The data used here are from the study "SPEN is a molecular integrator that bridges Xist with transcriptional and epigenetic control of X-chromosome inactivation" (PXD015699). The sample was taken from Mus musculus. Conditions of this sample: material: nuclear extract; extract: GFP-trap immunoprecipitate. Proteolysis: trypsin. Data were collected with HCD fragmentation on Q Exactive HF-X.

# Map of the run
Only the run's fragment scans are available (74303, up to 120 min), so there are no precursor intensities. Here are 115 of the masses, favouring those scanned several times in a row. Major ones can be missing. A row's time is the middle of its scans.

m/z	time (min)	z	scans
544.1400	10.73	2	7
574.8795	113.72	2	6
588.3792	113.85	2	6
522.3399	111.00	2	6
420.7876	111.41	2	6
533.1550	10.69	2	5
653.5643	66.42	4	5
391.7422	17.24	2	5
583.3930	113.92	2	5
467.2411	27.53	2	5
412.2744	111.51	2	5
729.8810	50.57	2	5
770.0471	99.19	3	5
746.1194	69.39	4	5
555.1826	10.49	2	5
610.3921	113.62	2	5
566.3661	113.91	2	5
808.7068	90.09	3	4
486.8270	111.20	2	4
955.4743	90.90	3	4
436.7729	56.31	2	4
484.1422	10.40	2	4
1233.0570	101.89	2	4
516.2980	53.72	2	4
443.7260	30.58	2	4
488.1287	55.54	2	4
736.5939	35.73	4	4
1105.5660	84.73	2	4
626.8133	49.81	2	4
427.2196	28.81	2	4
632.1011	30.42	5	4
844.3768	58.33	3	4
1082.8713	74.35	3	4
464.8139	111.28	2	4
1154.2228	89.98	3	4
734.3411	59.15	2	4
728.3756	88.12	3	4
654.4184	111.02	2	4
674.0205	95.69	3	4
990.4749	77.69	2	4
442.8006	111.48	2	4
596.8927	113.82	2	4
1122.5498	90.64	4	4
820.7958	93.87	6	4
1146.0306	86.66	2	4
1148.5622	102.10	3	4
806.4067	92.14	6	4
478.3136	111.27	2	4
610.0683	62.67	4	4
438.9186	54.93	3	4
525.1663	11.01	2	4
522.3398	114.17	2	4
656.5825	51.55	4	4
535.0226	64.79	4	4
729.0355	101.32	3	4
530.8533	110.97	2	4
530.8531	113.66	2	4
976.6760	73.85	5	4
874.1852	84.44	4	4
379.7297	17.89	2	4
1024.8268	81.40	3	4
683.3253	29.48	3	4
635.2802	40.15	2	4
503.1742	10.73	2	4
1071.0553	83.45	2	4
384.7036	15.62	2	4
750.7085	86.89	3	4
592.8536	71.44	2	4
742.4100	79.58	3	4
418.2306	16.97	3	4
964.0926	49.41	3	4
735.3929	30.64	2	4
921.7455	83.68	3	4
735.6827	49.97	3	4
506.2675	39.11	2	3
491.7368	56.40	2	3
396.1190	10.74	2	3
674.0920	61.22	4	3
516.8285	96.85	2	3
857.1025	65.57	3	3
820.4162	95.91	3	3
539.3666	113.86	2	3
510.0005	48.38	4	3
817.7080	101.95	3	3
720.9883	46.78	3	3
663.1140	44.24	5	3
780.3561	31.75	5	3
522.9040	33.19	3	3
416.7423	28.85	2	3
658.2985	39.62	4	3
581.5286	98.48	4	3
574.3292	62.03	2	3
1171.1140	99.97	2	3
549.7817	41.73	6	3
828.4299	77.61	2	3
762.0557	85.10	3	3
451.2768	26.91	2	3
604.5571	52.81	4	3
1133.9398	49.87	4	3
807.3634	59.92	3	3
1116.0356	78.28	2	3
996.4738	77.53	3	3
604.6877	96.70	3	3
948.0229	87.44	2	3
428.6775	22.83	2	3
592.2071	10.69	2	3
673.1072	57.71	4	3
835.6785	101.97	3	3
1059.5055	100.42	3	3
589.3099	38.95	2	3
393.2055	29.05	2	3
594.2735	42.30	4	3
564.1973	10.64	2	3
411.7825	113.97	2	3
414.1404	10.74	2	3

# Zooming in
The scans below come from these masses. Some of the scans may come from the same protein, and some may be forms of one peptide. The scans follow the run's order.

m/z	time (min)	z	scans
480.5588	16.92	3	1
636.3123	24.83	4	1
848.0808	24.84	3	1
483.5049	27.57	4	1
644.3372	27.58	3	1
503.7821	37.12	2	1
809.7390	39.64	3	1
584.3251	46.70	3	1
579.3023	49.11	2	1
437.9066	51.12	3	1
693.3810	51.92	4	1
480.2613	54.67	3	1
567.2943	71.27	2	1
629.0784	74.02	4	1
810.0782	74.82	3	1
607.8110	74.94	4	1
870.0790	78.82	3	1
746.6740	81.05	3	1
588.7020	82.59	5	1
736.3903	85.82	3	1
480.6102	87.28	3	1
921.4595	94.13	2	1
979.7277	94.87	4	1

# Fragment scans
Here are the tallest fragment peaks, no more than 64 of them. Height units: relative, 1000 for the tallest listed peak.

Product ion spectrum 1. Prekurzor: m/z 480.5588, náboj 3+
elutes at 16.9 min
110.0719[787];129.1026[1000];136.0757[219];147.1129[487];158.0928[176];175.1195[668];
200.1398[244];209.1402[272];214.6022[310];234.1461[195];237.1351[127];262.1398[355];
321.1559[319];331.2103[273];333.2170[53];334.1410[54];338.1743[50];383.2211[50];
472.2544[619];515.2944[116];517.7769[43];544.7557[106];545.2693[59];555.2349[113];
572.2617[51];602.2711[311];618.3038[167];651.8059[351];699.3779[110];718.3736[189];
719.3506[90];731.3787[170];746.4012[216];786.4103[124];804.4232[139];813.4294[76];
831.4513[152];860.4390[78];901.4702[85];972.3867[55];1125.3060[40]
Assignment: HVDRNEGGEDVGR
ID confidence: 90%
Source protein: Protein BEX4 (Bex4, Q9CWT2)
Labelled peaks: 110.0719 -> Imm-H, 158.0928 -> y1-NH3, 175.1195 -> y1, 209.1402 -> a2, 237.1351 -> b2, 331.2103 -> y3, 544.7557 -> y10 2+, 555.2349 -> b10 2+, 602.2711 -> y11 2+, 651.8059 -> y12 2+

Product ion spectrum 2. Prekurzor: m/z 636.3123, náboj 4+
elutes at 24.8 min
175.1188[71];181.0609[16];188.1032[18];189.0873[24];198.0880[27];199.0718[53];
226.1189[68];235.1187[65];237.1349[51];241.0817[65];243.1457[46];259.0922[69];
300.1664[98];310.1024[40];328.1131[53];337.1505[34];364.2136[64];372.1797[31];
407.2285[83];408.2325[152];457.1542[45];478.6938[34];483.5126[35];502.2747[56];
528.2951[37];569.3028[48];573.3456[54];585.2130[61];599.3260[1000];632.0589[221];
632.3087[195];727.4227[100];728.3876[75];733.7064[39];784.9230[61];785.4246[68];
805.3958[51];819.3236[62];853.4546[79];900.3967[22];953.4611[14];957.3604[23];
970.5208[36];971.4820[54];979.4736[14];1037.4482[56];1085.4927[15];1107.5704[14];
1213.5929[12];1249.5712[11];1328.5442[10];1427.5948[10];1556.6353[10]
Assignment: QSEEEPHHLEEVENKKPGGNVR
ID confidence: 90%
Source protein: Protein BEX4 (Bex4, Q9CWT2)
Labelled peaks: 175.1188 -> y1, 188.1032 -> a2, 198.0880 -> b2-H2O, 199.0718 -> b2-NH3, 235.1187 -> int(PH), 241.0817 -> int(EE-H2O), 243.1457 -> y7 3+, 259.0922 -> int(EE), 300.1664 -> y6 2+, 328.1131 -> b3-NH3, 364.2136 -> y7 2+, 372.1797 -> int(PHH), 457.1542 -> b4-NH3, 478.6938 -> b8-H2O 2+, 502.2747 -> y5, 569.3028 -> y15 3+, 585.2130 -> b5-H2O, 599.3260 -> y6, 632.0589 -> p-NH3 4+, 632.3087 -> p-NH3 4+ 13C, 727.4227 -> y7, 728.3876 -> y13 2+, 784.9230 -> y14 2+, 785.4246 -> y14 2+ 13C, 805.3958 -> y21 3+, 819.3236 -> b7-H2O, 853.4546 -> y15 2+, 957.3604 -> b8-NH3, 970.5208 -> y17 2+, 1328.5442 -> b11-NH3, 1427.5948 -> b12-NH3, 1556.6353 -> b13-NH3

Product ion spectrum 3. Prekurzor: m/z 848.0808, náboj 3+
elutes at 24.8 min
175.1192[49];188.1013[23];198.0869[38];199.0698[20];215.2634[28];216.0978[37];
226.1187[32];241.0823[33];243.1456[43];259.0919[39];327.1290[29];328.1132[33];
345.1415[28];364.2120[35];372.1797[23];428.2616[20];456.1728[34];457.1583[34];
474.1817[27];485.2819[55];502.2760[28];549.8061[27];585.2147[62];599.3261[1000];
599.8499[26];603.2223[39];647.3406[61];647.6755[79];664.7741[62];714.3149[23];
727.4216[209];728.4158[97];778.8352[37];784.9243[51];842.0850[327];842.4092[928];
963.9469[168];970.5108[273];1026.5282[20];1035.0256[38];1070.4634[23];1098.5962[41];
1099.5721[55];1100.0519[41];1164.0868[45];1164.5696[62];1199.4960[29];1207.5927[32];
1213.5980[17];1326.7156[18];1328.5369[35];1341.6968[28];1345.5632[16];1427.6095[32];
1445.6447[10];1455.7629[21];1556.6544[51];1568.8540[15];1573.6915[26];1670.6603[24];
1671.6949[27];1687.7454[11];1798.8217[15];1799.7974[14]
The same neutral mass as scan 2, at another charge and at about the same time. Shared peaks include that scan's y1, y5, y6, y7, y7 2+, y14 2+ and y17 2+.
Assignment: QSEEEPHHLEEVENKKPGGNVR
ID confidence: 99%
Source protein: Protein BEX4 (Bex4, Q9CWT2)
Labelled peaks: 175.1192 -> y1, 188.1013 -> a2, 198.0869 -> b2-H2O, 199.0698 -> b2-NH3, 216.0978 -> b2, 241.0823 -> int(EE-H2O), 243.1456 -> int(NK), 259.0919 -> int(EE), 327.1290 -> b3-H2O, 328.1132 -> b3-NH3, 345.1415 -> b3, 364.2120 -> y7 2+, 372.1797 -> int(PHH), 428.2616 -> y8 2+, 456.1728 -> b4-H2O, 457.1583 -> b4-NH3, 474.1817 -> b4, 485.2819 -> y9 2+, 502.2760 -> y5, 549.8061 -> y10 2+, 585.2147 -> b5-H2O, 599.3261 -> y6, 603.2223 -> b5, 664.7741 -> b11-NH3 2+, 714.3149 -> b12-NH3 2+, 727.4216 -> y7, 778.8352 -> b13-NH3 2+, 784.9243 -> y14 2+, 842.0850 -> p-H2O 3+, 842.4092 -> p-NH3 3+, 963.9469 -> b16-NH3 2+, 970.5108 -> y17 2+, 1026.5282 -> y18-NH3 2+, 1035.0256 -> y18 2+, 1070.4634 -> b9-NH3, 1098.5962 -> y10, 1099.5721 -> y19 2+, 1164.0868 -> y20 2+, 1199.4960 -> b10-NH3, 1207.5927 -> y21 2+, 1326.7156 -> y12, 1328.5369 -> b11-NH3, 1345.5632 -> b11, 1427.6095 -> b12-NH3, 1455.7629 -> y13, 1556.6544 -> b13-NH3, 1568.8540 -> y14, 1573.6915 -> b13, 1670.6603 -> b14-NH3, 1687.7454 -> b14, 1798.8217 -> b15-NH3

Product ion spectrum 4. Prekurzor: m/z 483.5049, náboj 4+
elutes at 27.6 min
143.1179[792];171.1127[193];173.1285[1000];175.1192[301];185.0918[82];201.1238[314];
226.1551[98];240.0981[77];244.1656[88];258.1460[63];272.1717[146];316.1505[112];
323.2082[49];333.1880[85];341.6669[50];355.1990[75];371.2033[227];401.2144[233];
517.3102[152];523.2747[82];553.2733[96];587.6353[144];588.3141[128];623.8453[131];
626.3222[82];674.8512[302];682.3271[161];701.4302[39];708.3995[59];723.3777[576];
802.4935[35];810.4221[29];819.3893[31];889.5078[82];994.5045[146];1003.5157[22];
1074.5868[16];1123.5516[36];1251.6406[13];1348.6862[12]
Assignment: GLSLDPPKEPSKGSHPER
ID confidence: 99%
Source protein: Multivesicular body subunit 12A (Mvb12a, Q78HU3)
Labelled peaks: 143.1179 -> a2, 171.1127 -> b2, 173.1285 -> int(LS-CO), 175.1192 -> y1, 185.0918 -> int(PS), 201.1238 -> int(LS), 226.1551 -> int(PK), 258.1460 -> b3, 316.1505 -> int(SLD), 323.2082 -> int(PPK), 341.6669 -> y6 2+, 355.1990 -> int(PKE), 401.2144 -> y3, 553.2733 -> y10-H2O 2+, 587.6353 -> y16 3+, 626.3222 -> y11 2+, 674.8512 -> y12 2+, 682.3271 -> y6, 723.3777 -> y13 2+, 810.4221 -> y7, 994.5045 -> y9, 1123.5516 -> y10, 1251.6406 -> y11, 1348.6862 -> y12

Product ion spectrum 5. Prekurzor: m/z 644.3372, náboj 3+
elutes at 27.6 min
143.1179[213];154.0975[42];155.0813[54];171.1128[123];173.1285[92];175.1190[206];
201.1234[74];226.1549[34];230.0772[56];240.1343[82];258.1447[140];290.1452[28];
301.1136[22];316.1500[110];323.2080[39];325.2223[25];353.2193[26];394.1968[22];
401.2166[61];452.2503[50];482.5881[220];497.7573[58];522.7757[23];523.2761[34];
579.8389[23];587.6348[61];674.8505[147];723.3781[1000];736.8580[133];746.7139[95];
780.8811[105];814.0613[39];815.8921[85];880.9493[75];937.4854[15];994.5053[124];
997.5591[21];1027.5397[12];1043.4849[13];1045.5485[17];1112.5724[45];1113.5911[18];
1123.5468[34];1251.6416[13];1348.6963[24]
Same neutral mass as scan 4, in a different charge state and at about the same time. Shared peaks include that scan's y3, y9, y10, y11, y12, y12 2+, y13 2+ and y16 3+.
Assignment: GLSLDPPKEPSKGSHPER
ID confidence: 99%
Source protein: Multivesicular body subunit 12A (Mvb12a, Q78HU3)
Labelled peaks: 143.1179 -> a2, 171.1128 -> b2, 173.1285 -> int(LS-CO), 175.1190 -> y1, 201.1234 -> int(LS), 226.1549 -> int(PK), 240.1343 -> b3-H2O, 258.1447 -> b3, 316.1500 -> int(SLD), 323.2080 -> int(PPK), 353.2193 -> b4-H2O, 401.2166 -> y3, 452.2503 -> int(PPKE), 497.7573 -> y9 2+, 587.6348 -> y16 3+, 674.8505 -> y12 2+, 723.3781 -> y13 2+, 880.9493 -> y16 2+, 994.5053 -> y9, 1123.5468 -> y10, 1251.6416 -> y11, 1348.6963 -> y12

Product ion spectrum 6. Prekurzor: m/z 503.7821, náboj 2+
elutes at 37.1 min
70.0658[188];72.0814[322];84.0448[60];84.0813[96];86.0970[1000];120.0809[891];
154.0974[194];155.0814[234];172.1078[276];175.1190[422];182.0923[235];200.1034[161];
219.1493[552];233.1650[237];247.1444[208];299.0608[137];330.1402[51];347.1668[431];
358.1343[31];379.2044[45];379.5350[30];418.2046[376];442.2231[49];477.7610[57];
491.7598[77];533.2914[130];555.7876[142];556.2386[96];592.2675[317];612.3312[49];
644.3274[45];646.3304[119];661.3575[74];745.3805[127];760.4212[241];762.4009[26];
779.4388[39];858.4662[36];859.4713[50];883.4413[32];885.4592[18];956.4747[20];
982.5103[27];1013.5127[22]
Assignment: FVVQGTEVK
ID confidence: 98%
Source protein: Protein BEX4 (Bex4, Q9CWT2)
Labelled peaks: 72.0814 -> Imm-V, 84.0448 -> Imm-E-H2O, 84.0813 -> Imm-K-NH3, 120.0809 -> Imm-F, 219.1493 -> a2, 247.1444 -> b2, 533.2914 -> y5, 644.3274 -> y6-NH3, 661.3575 -> y6, 760.4212 -> y7, 859.4713 -> y8

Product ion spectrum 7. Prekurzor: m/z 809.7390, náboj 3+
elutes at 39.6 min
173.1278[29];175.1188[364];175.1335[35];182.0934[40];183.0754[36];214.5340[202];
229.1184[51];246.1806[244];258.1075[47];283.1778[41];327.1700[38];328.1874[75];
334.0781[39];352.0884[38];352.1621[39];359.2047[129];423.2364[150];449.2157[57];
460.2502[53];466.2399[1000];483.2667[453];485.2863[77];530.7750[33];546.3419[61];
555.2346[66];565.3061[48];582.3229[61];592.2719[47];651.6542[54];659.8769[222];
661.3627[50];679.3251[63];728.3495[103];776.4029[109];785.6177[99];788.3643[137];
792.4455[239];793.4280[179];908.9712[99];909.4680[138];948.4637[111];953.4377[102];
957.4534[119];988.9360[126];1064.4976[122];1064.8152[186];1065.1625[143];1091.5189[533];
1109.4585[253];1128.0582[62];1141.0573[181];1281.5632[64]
Assignment: HVDRNEGGEDVGRFVVQGTEVK
ID confidence: 60%
Source protein: Protein BEX4 (Bex4, Q9CWT2), if the peptide is right
Labelled peaks: 246.1806 -> y2, 352.1621 -> b3, 555.2346 -> b10 2+, 659.8769 -> y12 2+, 661.3627 -> y6, 1091.5189 -> b20 2+, 1109.4585 -> b10, 1141.0573 -> b21 2+

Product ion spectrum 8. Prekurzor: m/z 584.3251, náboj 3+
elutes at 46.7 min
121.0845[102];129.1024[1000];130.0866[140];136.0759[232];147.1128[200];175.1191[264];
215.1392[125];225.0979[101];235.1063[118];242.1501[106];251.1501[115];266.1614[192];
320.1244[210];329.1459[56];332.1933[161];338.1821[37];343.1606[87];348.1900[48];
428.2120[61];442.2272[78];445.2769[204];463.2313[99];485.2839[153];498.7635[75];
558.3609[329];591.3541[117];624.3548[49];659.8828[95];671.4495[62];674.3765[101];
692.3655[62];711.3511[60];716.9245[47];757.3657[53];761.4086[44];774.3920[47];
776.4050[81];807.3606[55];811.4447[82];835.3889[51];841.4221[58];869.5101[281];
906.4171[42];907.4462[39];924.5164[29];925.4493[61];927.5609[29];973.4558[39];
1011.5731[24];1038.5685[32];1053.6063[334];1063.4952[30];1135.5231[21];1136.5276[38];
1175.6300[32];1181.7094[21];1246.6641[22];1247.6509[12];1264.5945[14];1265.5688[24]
Assignment: DGFIHKPGNNILLGGAK
ID confidence: 99%
Source protein: Integrator complex subunit 6-like (Ints6l, Q8BND4)
Labelled peaks: 129.1024 -> y1-H2O, 130.0866 -> y1-NH3, 147.1128 -> y1, 320.1244 -> b3, 332.1933 -> y4, 445.2769 -> y5, 558.3609 -> y6, 591.3541 -> y12 2+, 659.8828 -> y13 2+, 671.4495 -> y7, 1053.6063 -> y11, 1063.4952 -> b10-NH3, 1181.7094 -> y12

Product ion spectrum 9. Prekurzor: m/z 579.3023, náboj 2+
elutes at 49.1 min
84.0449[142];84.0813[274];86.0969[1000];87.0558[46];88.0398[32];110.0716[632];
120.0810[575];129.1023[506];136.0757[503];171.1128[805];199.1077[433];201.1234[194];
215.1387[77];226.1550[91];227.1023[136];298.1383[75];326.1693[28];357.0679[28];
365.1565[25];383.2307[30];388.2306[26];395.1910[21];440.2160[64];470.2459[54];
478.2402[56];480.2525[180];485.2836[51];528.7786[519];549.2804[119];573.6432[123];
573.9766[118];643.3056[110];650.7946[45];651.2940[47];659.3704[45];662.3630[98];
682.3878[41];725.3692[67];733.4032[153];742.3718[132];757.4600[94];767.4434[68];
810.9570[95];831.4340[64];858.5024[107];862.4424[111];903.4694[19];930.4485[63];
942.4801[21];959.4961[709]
Assignment: TPPEAIALCSR
ID confidence: 99%
Source protein: Glycogen synthase kinase-3 beta (Gsk3b, Q9WV60)
Labelled peaks: 84.0449 -> Imm-E-H2O, 86.0969 -> Imm-L/I, 171.1128 -> a2, 199.1077 -> b2, 227.1023 -> int(PE), 298.1383 -> int(PEA), 365.1565 -> y3, 395.1910 -> int(PPEA), 478.2402 -> y4, 480.2525 -> y9 2+, 528.7786 -> y10 2+, 549.2804 -> y5, 662.3630 -> y6, 733.4032 -> y7, 862.4424 -> y8, 942.4801 -> y9-NH3, 959.4961 -> y9

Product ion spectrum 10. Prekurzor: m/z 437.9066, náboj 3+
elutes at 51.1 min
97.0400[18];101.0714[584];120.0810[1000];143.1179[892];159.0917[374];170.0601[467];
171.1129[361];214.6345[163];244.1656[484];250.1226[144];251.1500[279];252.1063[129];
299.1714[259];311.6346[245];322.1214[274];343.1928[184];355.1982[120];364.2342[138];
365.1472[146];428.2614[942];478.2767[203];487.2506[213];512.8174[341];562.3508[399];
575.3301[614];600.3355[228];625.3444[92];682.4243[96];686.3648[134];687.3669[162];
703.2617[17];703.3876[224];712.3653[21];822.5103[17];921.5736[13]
Assignment: IHINFSLDQPK
ID confidence: 99%
Source protein: Transcription initiation factor TFIID subunit 2 (Taf2, Q8C176)
Labelled peaks: 101.0714 -> Imm-Q, 120.0810 -> Imm-F, 244.1656 -> y2, 251.1500 -> b2, 355.1982 -> y3-NH3, 364.2342 -> b3, 478.2767 -> b4, 487.2506 -> y4, 600.3355 -> y5, 625.3444 -> b5, 687.3669 -> y6

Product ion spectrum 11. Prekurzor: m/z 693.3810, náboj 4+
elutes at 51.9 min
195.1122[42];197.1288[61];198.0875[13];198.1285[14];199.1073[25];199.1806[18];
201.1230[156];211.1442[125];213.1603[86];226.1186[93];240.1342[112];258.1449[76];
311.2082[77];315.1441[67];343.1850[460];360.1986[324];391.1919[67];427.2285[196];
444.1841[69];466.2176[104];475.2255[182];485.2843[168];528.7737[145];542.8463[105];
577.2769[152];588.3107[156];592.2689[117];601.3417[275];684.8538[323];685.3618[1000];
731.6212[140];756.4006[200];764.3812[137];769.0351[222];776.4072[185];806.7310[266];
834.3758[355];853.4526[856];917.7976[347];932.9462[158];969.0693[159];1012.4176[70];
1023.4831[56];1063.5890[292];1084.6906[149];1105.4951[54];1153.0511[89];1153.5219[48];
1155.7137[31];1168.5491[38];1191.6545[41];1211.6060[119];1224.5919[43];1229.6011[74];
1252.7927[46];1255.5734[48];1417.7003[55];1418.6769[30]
Assignment: FDKWQEPPPVKQVKPLPAPLDGQR
ID confidence: 99%
Source protein: U4/U6 small nuclear ribonucleoprotein Prp31 (Prpf31, Q8CCF0)
Labelled peaks: 195.1122 -> int(PP), 197.1288 -> int(PV), 211.1442 -> int(PL), 315.1441 -> int(WQ), 343.1850 -> y6 2+, 360.1986 -> y3, 427.2285 -> y8 2+, 444.1841 -> int(WQE), 466.2176 -> b7 2+, 475.2255 -> y4, 577.2769 -> b4, 588.3107 -> y5, 685.3618 -> y6, 756.4006 -> y7, 834.3758 -> b6, 853.4526 -> y8, 969.0693 -> y18 2+, 1063.5890 -> y10

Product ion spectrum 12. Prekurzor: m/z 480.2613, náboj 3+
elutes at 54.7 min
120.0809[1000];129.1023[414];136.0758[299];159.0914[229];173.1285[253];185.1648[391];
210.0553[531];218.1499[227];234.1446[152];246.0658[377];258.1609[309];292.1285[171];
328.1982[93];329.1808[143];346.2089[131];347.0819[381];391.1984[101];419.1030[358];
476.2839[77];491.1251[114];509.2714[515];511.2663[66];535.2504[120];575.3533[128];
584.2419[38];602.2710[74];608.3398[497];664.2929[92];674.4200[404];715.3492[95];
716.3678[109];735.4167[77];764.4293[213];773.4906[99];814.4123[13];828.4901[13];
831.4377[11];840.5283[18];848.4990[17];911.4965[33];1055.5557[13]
Assignment: VIGNGSFGVVYQAK
ID confidence: 99%
Source protein: Glycogen synthase kinase-3 beta (Gsk3b, Q9WV60)
Labelled peaks: 120.0809 -> Imm-F, 129.1023 -> y1-H2O, 136.0758 -> Imm-Y, 185.1648 -> a2, 218.1499 -> y2, 292.1285 -> int(YQ), 328.1982 -> y3-H2O, 329.1808 -> y3-NH3, 346.2089 -> y3, 391.1984 -> int(VYQ), 509.2714 -> y4, 608.3398 -> y5, 764.4293 -> y7, 814.4123 -> b9-NH3, 831.4377 -> b9, 911.4965 -> y8, 1055.5557 -> y10

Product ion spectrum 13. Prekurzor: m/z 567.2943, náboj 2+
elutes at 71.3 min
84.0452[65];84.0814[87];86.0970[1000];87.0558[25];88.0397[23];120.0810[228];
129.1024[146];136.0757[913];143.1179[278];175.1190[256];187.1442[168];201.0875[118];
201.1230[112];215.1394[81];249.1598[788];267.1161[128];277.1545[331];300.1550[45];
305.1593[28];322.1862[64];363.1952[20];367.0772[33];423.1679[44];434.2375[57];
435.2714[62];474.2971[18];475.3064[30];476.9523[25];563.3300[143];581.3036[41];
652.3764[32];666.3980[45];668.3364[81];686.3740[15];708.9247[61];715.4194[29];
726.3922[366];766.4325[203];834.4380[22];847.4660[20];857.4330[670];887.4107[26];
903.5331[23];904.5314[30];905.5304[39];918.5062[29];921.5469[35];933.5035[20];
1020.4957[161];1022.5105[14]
Assignment: LYMYQLFR
ID confidence: 99%
Source protein: Glycogen synthase kinase-3 beta (Gsk3b, Q9WV60)
Labelled peaks: 84.0452 -> Imm-Q-NH3, 86.0970 -> Imm-L/I, 120.0810 -> Imm-F, 136.0757 -> Imm-Y, 175.1190 -> y1, 249.1598 -> a2, 277.1545 -> b2, 305.1593 -> y2-NH3, 322.1862 -> y2, 423.1679 -> int(MYQ), 435.2714 -> y3, 563.3300 -> y4, 726.3922 -> y5, 857.4330 -> y6, 1020.4957 -> y7

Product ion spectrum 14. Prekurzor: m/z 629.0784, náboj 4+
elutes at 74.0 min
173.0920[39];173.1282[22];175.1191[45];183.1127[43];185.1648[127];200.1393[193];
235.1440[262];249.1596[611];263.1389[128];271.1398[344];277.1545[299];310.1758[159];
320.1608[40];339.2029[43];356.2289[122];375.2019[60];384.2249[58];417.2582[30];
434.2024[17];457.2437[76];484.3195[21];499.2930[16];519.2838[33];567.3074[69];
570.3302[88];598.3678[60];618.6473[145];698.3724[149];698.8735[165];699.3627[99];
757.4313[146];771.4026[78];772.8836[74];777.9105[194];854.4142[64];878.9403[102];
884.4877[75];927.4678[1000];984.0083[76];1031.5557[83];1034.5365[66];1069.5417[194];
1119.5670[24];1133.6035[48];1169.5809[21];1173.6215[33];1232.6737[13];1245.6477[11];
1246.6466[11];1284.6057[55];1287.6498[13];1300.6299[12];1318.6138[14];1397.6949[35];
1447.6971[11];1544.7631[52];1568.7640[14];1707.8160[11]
Assignment: IYVGNLPSDVREKDLEDLFYK
ID confidence: 95%
Source protein: Serine/arginine-rich splicing factor 9 (Srsf9, Q9D0B0)
Labelled peaks: 235.1440 -> int(YV-CO), 249.1596 -> a2, 263.1389 -> int(YV), 271.1398 -> int(VGN), 277.1545 -> b2, 310.1758 -> y2, 320.1608 -> int(YVG), 384.2249 -> int(VGNL), 434.2024 -> int(YVGN), 457.2437 -> y3, 567.3074 -> b15 3+, 570.3302 -> y4, 618.6473 -> y15 3+, 777.9105 -> y12 2+, 878.9403 -> y14 2+, 984.0083 -> y16 2+, 1069.5417 -> y18 2+
Looks chimeric with: NLFILAYNYK [z=2] - 375.2019 -> b3, 771.4026 -> y6, 884.4877 -> y7, 1031.5557 -> y8

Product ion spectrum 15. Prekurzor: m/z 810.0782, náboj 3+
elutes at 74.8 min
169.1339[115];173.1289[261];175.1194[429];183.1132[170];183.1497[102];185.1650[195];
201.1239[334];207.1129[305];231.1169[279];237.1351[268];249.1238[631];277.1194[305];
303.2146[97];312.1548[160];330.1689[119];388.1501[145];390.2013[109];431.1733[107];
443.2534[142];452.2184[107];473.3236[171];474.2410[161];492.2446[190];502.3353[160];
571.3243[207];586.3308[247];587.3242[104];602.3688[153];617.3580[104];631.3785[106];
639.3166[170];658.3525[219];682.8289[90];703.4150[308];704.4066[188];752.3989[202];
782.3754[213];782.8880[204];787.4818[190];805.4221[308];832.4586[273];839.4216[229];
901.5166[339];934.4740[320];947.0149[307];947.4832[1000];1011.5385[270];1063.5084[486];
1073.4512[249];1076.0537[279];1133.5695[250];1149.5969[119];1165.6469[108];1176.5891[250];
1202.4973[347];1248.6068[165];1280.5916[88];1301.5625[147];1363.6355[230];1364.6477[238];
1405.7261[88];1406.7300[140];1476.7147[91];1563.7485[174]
Assignment: SFKEFLLSLDDSVDETEAVKR
ID confidence: 99%
Source protein: Serrate RNA effector molecule homolog (Srrt, Q99MR6)
Labelled peaks: 175.1194 -> y1, 207.1129 -> a2, 303.2146 -> y2, 390.2013 -> int(EFL), 473.3236 -> y4, 474.2410 -> y8 2+, 492.2446 -> b4, 602.3688 -> y5, 639.3166 -> b5, 682.8289 -> b12-H2O 2+, 703.4150 -> y6, 752.3989 -> b6, 782.3754 -> y14 2+, 832.4586 -> y7, 947.4832 -> y8, 1063.5084 -> b19 2+, 1133.5695 -> y10, 1248.6068 -> y11, 1363.6355 -> y12, 1364.6477 -> b12-H2O, 1476.7147 -> y13, 1563.7485 -> y14

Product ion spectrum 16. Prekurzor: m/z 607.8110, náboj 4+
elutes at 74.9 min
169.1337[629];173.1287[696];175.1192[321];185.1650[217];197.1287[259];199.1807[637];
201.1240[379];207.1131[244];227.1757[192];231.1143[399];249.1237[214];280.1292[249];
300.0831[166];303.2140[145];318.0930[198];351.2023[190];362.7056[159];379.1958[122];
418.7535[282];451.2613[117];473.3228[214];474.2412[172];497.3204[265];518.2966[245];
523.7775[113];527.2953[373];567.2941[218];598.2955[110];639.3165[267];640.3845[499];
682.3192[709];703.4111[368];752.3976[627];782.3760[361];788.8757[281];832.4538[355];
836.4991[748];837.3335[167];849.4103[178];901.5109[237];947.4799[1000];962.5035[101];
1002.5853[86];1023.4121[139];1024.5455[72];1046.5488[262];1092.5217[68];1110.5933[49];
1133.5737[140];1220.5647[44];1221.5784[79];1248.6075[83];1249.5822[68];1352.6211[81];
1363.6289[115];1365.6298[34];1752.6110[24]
The same neutral mass as scan 15, in a different charge state and at about the same time. The peaks in common include that scan's y6, y7, y8, y8 2+, y10, y11, y12 and y14 2+.
Assignment: SFKEFLLSLDDSVDETEAVKR
ID confidence: 99%
Source protein: Serrate RNA effector molecule homolog (Srrt, Q99MR6)
Labelled peaks: 175.1192 -> y1, 207.1131 -> a2, 300.0831 -> int(DDS-H2O), 303.2140 -> y2, 318.0930 -> int(DDS), 473.3228 -> y4, 474.2412 -> y8 2+, 518.2966 -> int(KEFL), 523.7775 -> y9 2+, 567.2941 -> y10 2+, 639.3165 -> b5, 682.3192 -> y12 2+, 703.4111 -> y6, 752.3976 -> b6, 782.3760 -> y14 2+, 832.4538 -> y7, 947.4799 -> y8, 1046.5488 -> y9, 1133.5737 -> y10, 1248.6075 -> y11, 1363.6289 -> y12

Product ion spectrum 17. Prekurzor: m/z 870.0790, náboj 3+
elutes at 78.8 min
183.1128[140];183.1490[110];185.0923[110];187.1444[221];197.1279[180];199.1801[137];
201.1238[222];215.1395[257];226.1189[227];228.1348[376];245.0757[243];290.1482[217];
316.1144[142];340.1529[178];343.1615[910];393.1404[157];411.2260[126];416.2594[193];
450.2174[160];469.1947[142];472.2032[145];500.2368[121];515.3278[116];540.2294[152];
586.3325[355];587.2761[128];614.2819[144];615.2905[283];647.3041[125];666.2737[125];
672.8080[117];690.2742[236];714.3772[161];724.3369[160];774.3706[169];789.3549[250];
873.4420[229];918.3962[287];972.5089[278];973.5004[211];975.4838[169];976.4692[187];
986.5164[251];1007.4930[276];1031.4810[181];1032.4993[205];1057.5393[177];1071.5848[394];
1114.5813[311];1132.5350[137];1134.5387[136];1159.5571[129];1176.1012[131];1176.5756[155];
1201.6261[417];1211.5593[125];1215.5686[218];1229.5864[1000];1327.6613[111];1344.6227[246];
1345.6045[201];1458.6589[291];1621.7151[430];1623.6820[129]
Assignment: INDLEAAFIYNDPTLEVCHSESK
ID confidence: 99%
Source protein: Transcription initiation factor TFIID subunit 2 (Taf2, Q8C176)
Labelled peaks: 228.1348 -> b2, 290.1482 -> int(AAF), 343.1615 -> b3, 393.1404 -> int(YND), 450.2174 -> y4, 472.2032 -> int(NDLE), 587.2761 -> y5, 615.2905 -> y11 2+, 672.8080 -> y12 2+, 690.2742 -> y6, 789.3549 -> y7, 918.3962 -> y8, 1031.4810 -> y9, 1132.5350 -> y10, 1211.5593 -> y11-H2O, 1229.5864 -> y11, 1344.6227 -> y12, 1458.6589 -> y13, 1621.7151 -> y14

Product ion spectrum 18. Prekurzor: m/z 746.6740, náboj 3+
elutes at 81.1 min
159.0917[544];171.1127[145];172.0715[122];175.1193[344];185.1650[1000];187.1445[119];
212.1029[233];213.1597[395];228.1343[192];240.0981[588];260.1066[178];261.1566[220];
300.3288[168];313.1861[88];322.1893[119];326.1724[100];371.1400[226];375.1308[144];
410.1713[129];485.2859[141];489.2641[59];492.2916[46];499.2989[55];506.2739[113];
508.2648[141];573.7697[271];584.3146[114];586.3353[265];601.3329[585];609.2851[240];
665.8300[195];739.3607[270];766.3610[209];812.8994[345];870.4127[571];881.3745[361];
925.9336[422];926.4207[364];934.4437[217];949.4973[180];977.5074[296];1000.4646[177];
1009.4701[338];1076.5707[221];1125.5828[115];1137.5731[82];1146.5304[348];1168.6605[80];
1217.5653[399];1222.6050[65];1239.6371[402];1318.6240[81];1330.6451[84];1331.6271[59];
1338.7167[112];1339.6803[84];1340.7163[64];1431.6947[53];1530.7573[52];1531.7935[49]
Assignment: [Gln->pyro-Glu]-QQMQDFFLAHKDEEWFR
ID confidence: 99%
Source protein: Serrate RNA effector molecule homolog (Srrt, Q99MR6)
Labelled peaks: 159.0917 -> Imm-W, 175.1193 -> y1, 212.1029 -> a2, 240.0981 -> b2, 260.1066 -> int(QM), 322.1893 -> y2, 371.1400 -> b3, 375.1308 -> int(MQD), 410.1713 -> int(DFF), 508.2648 -> y3, 573.7697 -> y8 2+, 609.2851 -> y9 2+, 665.8300 -> y10 2+, 739.3607 -> y11 2+, 766.3610 -> y5, 812.8994 -> y12 2+, 870.4127 -> y13 2+, 881.3745 -> y6, 925.9336 -> y14-NH3 2+, 934.4437 -> y14 2+, 1009.4701 -> y7, 1146.5304 -> y8, 1217.5653 -> y9, 1330.6451 -> y10
Looks chimeric with: LVEGILHAPDAGWGNLVYVVNYPKDNK [z=4] - 213.1597 -> b2, 261.1566 -> y2, 601.3329 -> y5, 977.5074 -> y8, 1076.5707 -> y9, 1239.6371 -> y10

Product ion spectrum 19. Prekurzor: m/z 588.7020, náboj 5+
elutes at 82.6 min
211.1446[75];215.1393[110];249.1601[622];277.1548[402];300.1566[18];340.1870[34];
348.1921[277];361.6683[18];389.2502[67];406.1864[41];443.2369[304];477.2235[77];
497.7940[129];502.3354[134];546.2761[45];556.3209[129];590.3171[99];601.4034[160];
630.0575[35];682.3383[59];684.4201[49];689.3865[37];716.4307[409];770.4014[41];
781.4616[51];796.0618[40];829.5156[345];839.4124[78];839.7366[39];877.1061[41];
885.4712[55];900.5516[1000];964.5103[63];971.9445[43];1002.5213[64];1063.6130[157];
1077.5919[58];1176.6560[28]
Assignment: LTPLEACAHSFFDELRDPNVKLPNGR
ID confidence: 90%
Source protein: Glycogen synthase kinase-3 beta (Gsk3b, Q9WV60)
Labelled peaks: 215.1393 -> b2, 443.2369 -> y4, 497.7940 -> y9 2+, 556.3209 -> y5, 684.4201 -> y6, 796.0618 -> y21 3+, 885.4712 -> y15 2+, 1002.5213 -> y17 2+

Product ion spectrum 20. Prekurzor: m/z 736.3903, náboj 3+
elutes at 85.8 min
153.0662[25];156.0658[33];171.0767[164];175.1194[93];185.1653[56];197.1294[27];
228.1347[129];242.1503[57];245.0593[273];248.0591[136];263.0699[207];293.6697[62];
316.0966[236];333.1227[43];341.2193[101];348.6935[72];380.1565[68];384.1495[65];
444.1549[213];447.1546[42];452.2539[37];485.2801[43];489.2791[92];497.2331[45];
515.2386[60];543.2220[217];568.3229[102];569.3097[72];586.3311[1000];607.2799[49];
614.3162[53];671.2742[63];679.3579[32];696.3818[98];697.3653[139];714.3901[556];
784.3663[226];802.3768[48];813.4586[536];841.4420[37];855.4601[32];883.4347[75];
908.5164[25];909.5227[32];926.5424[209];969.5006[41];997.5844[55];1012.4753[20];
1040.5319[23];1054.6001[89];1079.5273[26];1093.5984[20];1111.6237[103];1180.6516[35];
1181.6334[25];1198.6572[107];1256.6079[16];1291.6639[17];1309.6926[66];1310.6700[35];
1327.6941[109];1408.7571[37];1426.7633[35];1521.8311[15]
Assignment: DKALEQRGAALQQTQAPEPR
ID confidence: 90%
Source protein: Microtubule-associated protein 1A (Map1a, Q9QYR6)
Labelled peaks: 175.1194 -> y1, 568.3229 -> b11-H2O 2+, 569.3097 -> y5, 679.3579 -> y6-H2O, 696.3818 -> b13-H2O 2+, 697.3653 -> y6, 813.4586 -> a7, 841.4420 -> b7, 855.4601 -> b16 2+, 969.5006 -> b9, 1040.5319 -> b10, 1291.6639 -> y12-H2O, 1309.6926 -> y12

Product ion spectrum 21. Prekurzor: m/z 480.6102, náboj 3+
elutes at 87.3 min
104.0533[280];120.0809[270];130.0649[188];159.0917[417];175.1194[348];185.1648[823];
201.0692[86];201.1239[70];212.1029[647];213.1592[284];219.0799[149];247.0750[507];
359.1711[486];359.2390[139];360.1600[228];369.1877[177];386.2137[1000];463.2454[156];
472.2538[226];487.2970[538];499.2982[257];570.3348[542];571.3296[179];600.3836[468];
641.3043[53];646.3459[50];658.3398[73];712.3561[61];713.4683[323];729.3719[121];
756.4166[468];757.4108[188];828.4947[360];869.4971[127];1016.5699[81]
Assignment: LVPNFLWAIPNR
ID confidence: 99%
Source protein: Protein BEX4 (Bex4, Q9CWT2)
Labelled peaks: 120.0809 -> Imm-F, 159.0917 -> Imm-W, 175.1194 -> y1, 185.1648 -> a2, 212.1029 -> int(PN), 213.1592 -> b2, 359.1711 -> int(PNF), 369.1877 -> y3-NH3, 386.2137 -> y3, 472.2538 -> int(PNFL), 499.2982 -> y4, 570.3348 -> y5, 571.3296 -> b5, 729.3719 -> int(PNFLWA), 756.4166 -> y6, 869.4971 -> y7, 1016.5699 -> y8

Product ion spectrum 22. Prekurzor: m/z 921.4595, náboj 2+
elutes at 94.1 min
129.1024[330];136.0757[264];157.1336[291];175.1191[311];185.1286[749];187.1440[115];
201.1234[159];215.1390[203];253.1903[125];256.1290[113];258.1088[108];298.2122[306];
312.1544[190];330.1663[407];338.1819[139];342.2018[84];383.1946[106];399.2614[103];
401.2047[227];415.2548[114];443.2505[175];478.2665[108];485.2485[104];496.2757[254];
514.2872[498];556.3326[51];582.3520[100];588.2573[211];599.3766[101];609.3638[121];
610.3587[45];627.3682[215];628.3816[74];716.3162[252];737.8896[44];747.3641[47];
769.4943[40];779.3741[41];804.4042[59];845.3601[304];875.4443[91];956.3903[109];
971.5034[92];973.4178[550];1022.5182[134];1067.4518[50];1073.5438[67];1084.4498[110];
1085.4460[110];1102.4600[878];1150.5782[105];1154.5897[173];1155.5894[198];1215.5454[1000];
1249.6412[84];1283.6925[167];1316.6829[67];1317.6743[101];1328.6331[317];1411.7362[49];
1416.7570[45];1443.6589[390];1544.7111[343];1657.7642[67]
Assignment: LALTDILEQEQCFYR
ID confidence: 99%
Source protein: Transcription initiation factor TFIID subunit 2 (Taf2, Q8C176)
Labelled peaks: 136.0757 -> Imm-Y, 157.1336 -> a2, 175.1191 -> y1, 185.1286 -> b2, 187.1440 -> int(LT-CO), 215.1390 -> int(LT), 258.1088 -> int(EQ), 298.2122 -> b3, 312.1544 -> int(LTD-H2O), 330.1663 -> int(LTD), 338.1819 -> y2, 342.2018 -> int(DIL), 399.2614 -> b4, 401.2047 -> int(ALTD), 443.2505 -> int(LTDI), 485.2485 -> y3, 496.2757 -> b5-H2O, 514.2872 -> b5, 588.2573 -> y4, 599.3766 -> a6, 609.3638 -> b6-H2O, 627.3682 -> b6, 716.3162 -> y5, 845.3601 -> y6, 956.3903 -> y7-NH3, 973.4178 -> y7, 1084.4498 -> y8-H2O, 1085.4460 -> y8-NH3, 1102.4600 -> y8, 1215.5454 -> y9, 1328.6331 -> y10, 1443.6589 -> y11, 1544.7111 -> y12

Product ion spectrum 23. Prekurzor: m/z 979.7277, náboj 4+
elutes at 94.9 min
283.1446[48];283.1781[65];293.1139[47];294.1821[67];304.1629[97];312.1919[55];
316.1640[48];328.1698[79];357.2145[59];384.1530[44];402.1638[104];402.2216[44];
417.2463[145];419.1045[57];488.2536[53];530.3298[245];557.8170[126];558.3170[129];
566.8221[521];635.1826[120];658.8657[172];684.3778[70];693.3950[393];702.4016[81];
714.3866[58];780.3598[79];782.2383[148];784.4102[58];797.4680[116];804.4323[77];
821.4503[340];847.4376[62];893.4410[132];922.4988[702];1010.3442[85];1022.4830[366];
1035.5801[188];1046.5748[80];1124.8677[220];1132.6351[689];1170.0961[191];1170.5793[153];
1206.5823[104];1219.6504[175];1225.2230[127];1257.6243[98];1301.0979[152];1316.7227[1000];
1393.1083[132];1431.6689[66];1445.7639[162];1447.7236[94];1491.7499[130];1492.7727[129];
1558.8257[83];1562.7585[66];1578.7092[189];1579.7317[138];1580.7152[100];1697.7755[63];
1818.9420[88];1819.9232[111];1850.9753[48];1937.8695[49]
Assignment: FSCVDCE[Dehydrated]PM[Oxidation]VIDKLPFDKYELEPSPLTQYILER
ID confidence: 20%
Other possibilities: FSCVD[Dehydrated]CEPM[Oxidation]VIDKLPFDKYELEPSPLTQYILER [20%]; FS[Dehydrated]CVDCEPM[Oxidation]VIDKLPFDKYELEPSPLTQYILER [20%]; FSCVDCEPM[Oxidation]VID[Dehydrated]KLPFDKYELEPSPLTQYILER [10%]
Source protein: Integrator complex subunit 6-like (Ints6l, Q8BND4), if the peptide is right
Labelled peaks for the leading candidate: 293.1139 -> int(YE), 294.1821 -> int(PLT-H2O), 304.1629 -> y2, 312.1919 -> int(PLT), 357.2145 -> int(IDK), 402.2216 -> y6-H2O 2+, 417.2463 -> y3, 488.2536 -> int(PFDK), 530.3298 -> y4, 557.8170 -> y9-H2O 2+, 558.3170 -> y9-H2O 2+ 13C, 566.8221 -> y9 2+, 658.8657 -> y11 2+, 693.3950 -> y5, 714.3866 -> y12-H2O 2+, 780.3598 -> int(PFDKYE), 804.4323 -> y6-NH3, 821.4503 -> y6, 922.4988 -> y7, 1010.3442 -> b9, 1035.5801 -> y8, 1132.6351 -> y9, 1316.7227 -> y11, 1445.7639 -> y12, 1578.7092 -> b14, 1850.9753 -> y15, 1937.8695 -> b17

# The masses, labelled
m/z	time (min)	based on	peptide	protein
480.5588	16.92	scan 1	HVDRNEGGEDVGR	Bex4
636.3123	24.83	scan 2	QSEEEPHHLEEVENKKPGGNVR	Bex4
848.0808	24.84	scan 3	QSEEEPHHLEEVENKKPGGNVR	Bex4
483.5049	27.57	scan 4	GLSLDPPKEPSKGSHPER	Mvb12a
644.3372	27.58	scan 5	GLSLDPPKEPSKGSHPER	Mvb12a
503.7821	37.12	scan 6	FVVQGTEVK	Bex4
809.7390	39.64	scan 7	HVDRNEGGEDVGRFVVQGTEVK (uncertain)	Bex4, if the peptide is right
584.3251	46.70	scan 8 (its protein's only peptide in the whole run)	DGFIHKPGNNILLGGAK	Ints6l (rests on one peptide)
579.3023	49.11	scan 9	TPPEAIALCSR	Gsk3b
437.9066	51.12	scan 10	IHINFSLDQPK	Taf2
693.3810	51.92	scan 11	FDKWQEPPPVKQVKPLPAPLDGQR	Prpf31
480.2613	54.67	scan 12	VIGNGSFGVVYQAK	Gsk3b
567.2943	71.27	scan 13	LYMYQLFR	Gsk3b
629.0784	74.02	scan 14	IYVGNLPSDVREKDLEDLFYK	Srsf9
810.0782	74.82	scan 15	SFKEFLLSLDDSVDETEAVKR	Srrt
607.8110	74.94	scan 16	SFKEFLLSLDDSVDETEAVKR	Srrt
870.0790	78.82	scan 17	INDLEAAFIYNDPTLEVCHSESK	Taf2
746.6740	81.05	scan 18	[Gln->pyro-Glu]-QQMQDFFLAHKDEEWFR	Srrt
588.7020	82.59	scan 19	LTPLEACAHSFFDELRDPNVKLPNGR	Gsk3b
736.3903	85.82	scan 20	DKALEQRGAALQQTQAPEPR	Map1a
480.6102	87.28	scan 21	LVPNFLWAIPNR	Bex4
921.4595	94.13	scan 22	LALTDILEQEQCFYR	Taf2
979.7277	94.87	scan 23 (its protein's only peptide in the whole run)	FSCVDCE[Dehydrated]PM[Oxidation]VIDKLPFDKYELEPSPLTQYILER (only a guess)	Ints6l, if the peptide is right (rests on one peptide)

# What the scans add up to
- Scans 1, 2, 3, 6 and 21: 4 peptides of Protein BEX4 (Bex4, Q9CWT2). These scans cover residues 29-50 and 56-89 of its 118 residues. Scan 7 may belong here too.
- Scans 9, 12, 13 and 19: 4 peptides of Glycogen synthase kinase-3 beta (Gsk3b, Q9WV60). These scans cover residues 61-74, 160-167, 309-319 and 329-354 of its 420 residues.
- Scans 10, 17 and 22: 3 peptides of Transcription initiation factor TFIID subunit 2 (Taf2, Q8C176). These scans cover residues 67-89, 136-146 and 669-683 of its 1104 residues.
- Scans 15, 16 and 18: 2 peptides of Serrate RNA effector molecule homolog (Srrt, Q99MR6). These scans cover residues 151-171 and 182-198 of its 875 residues.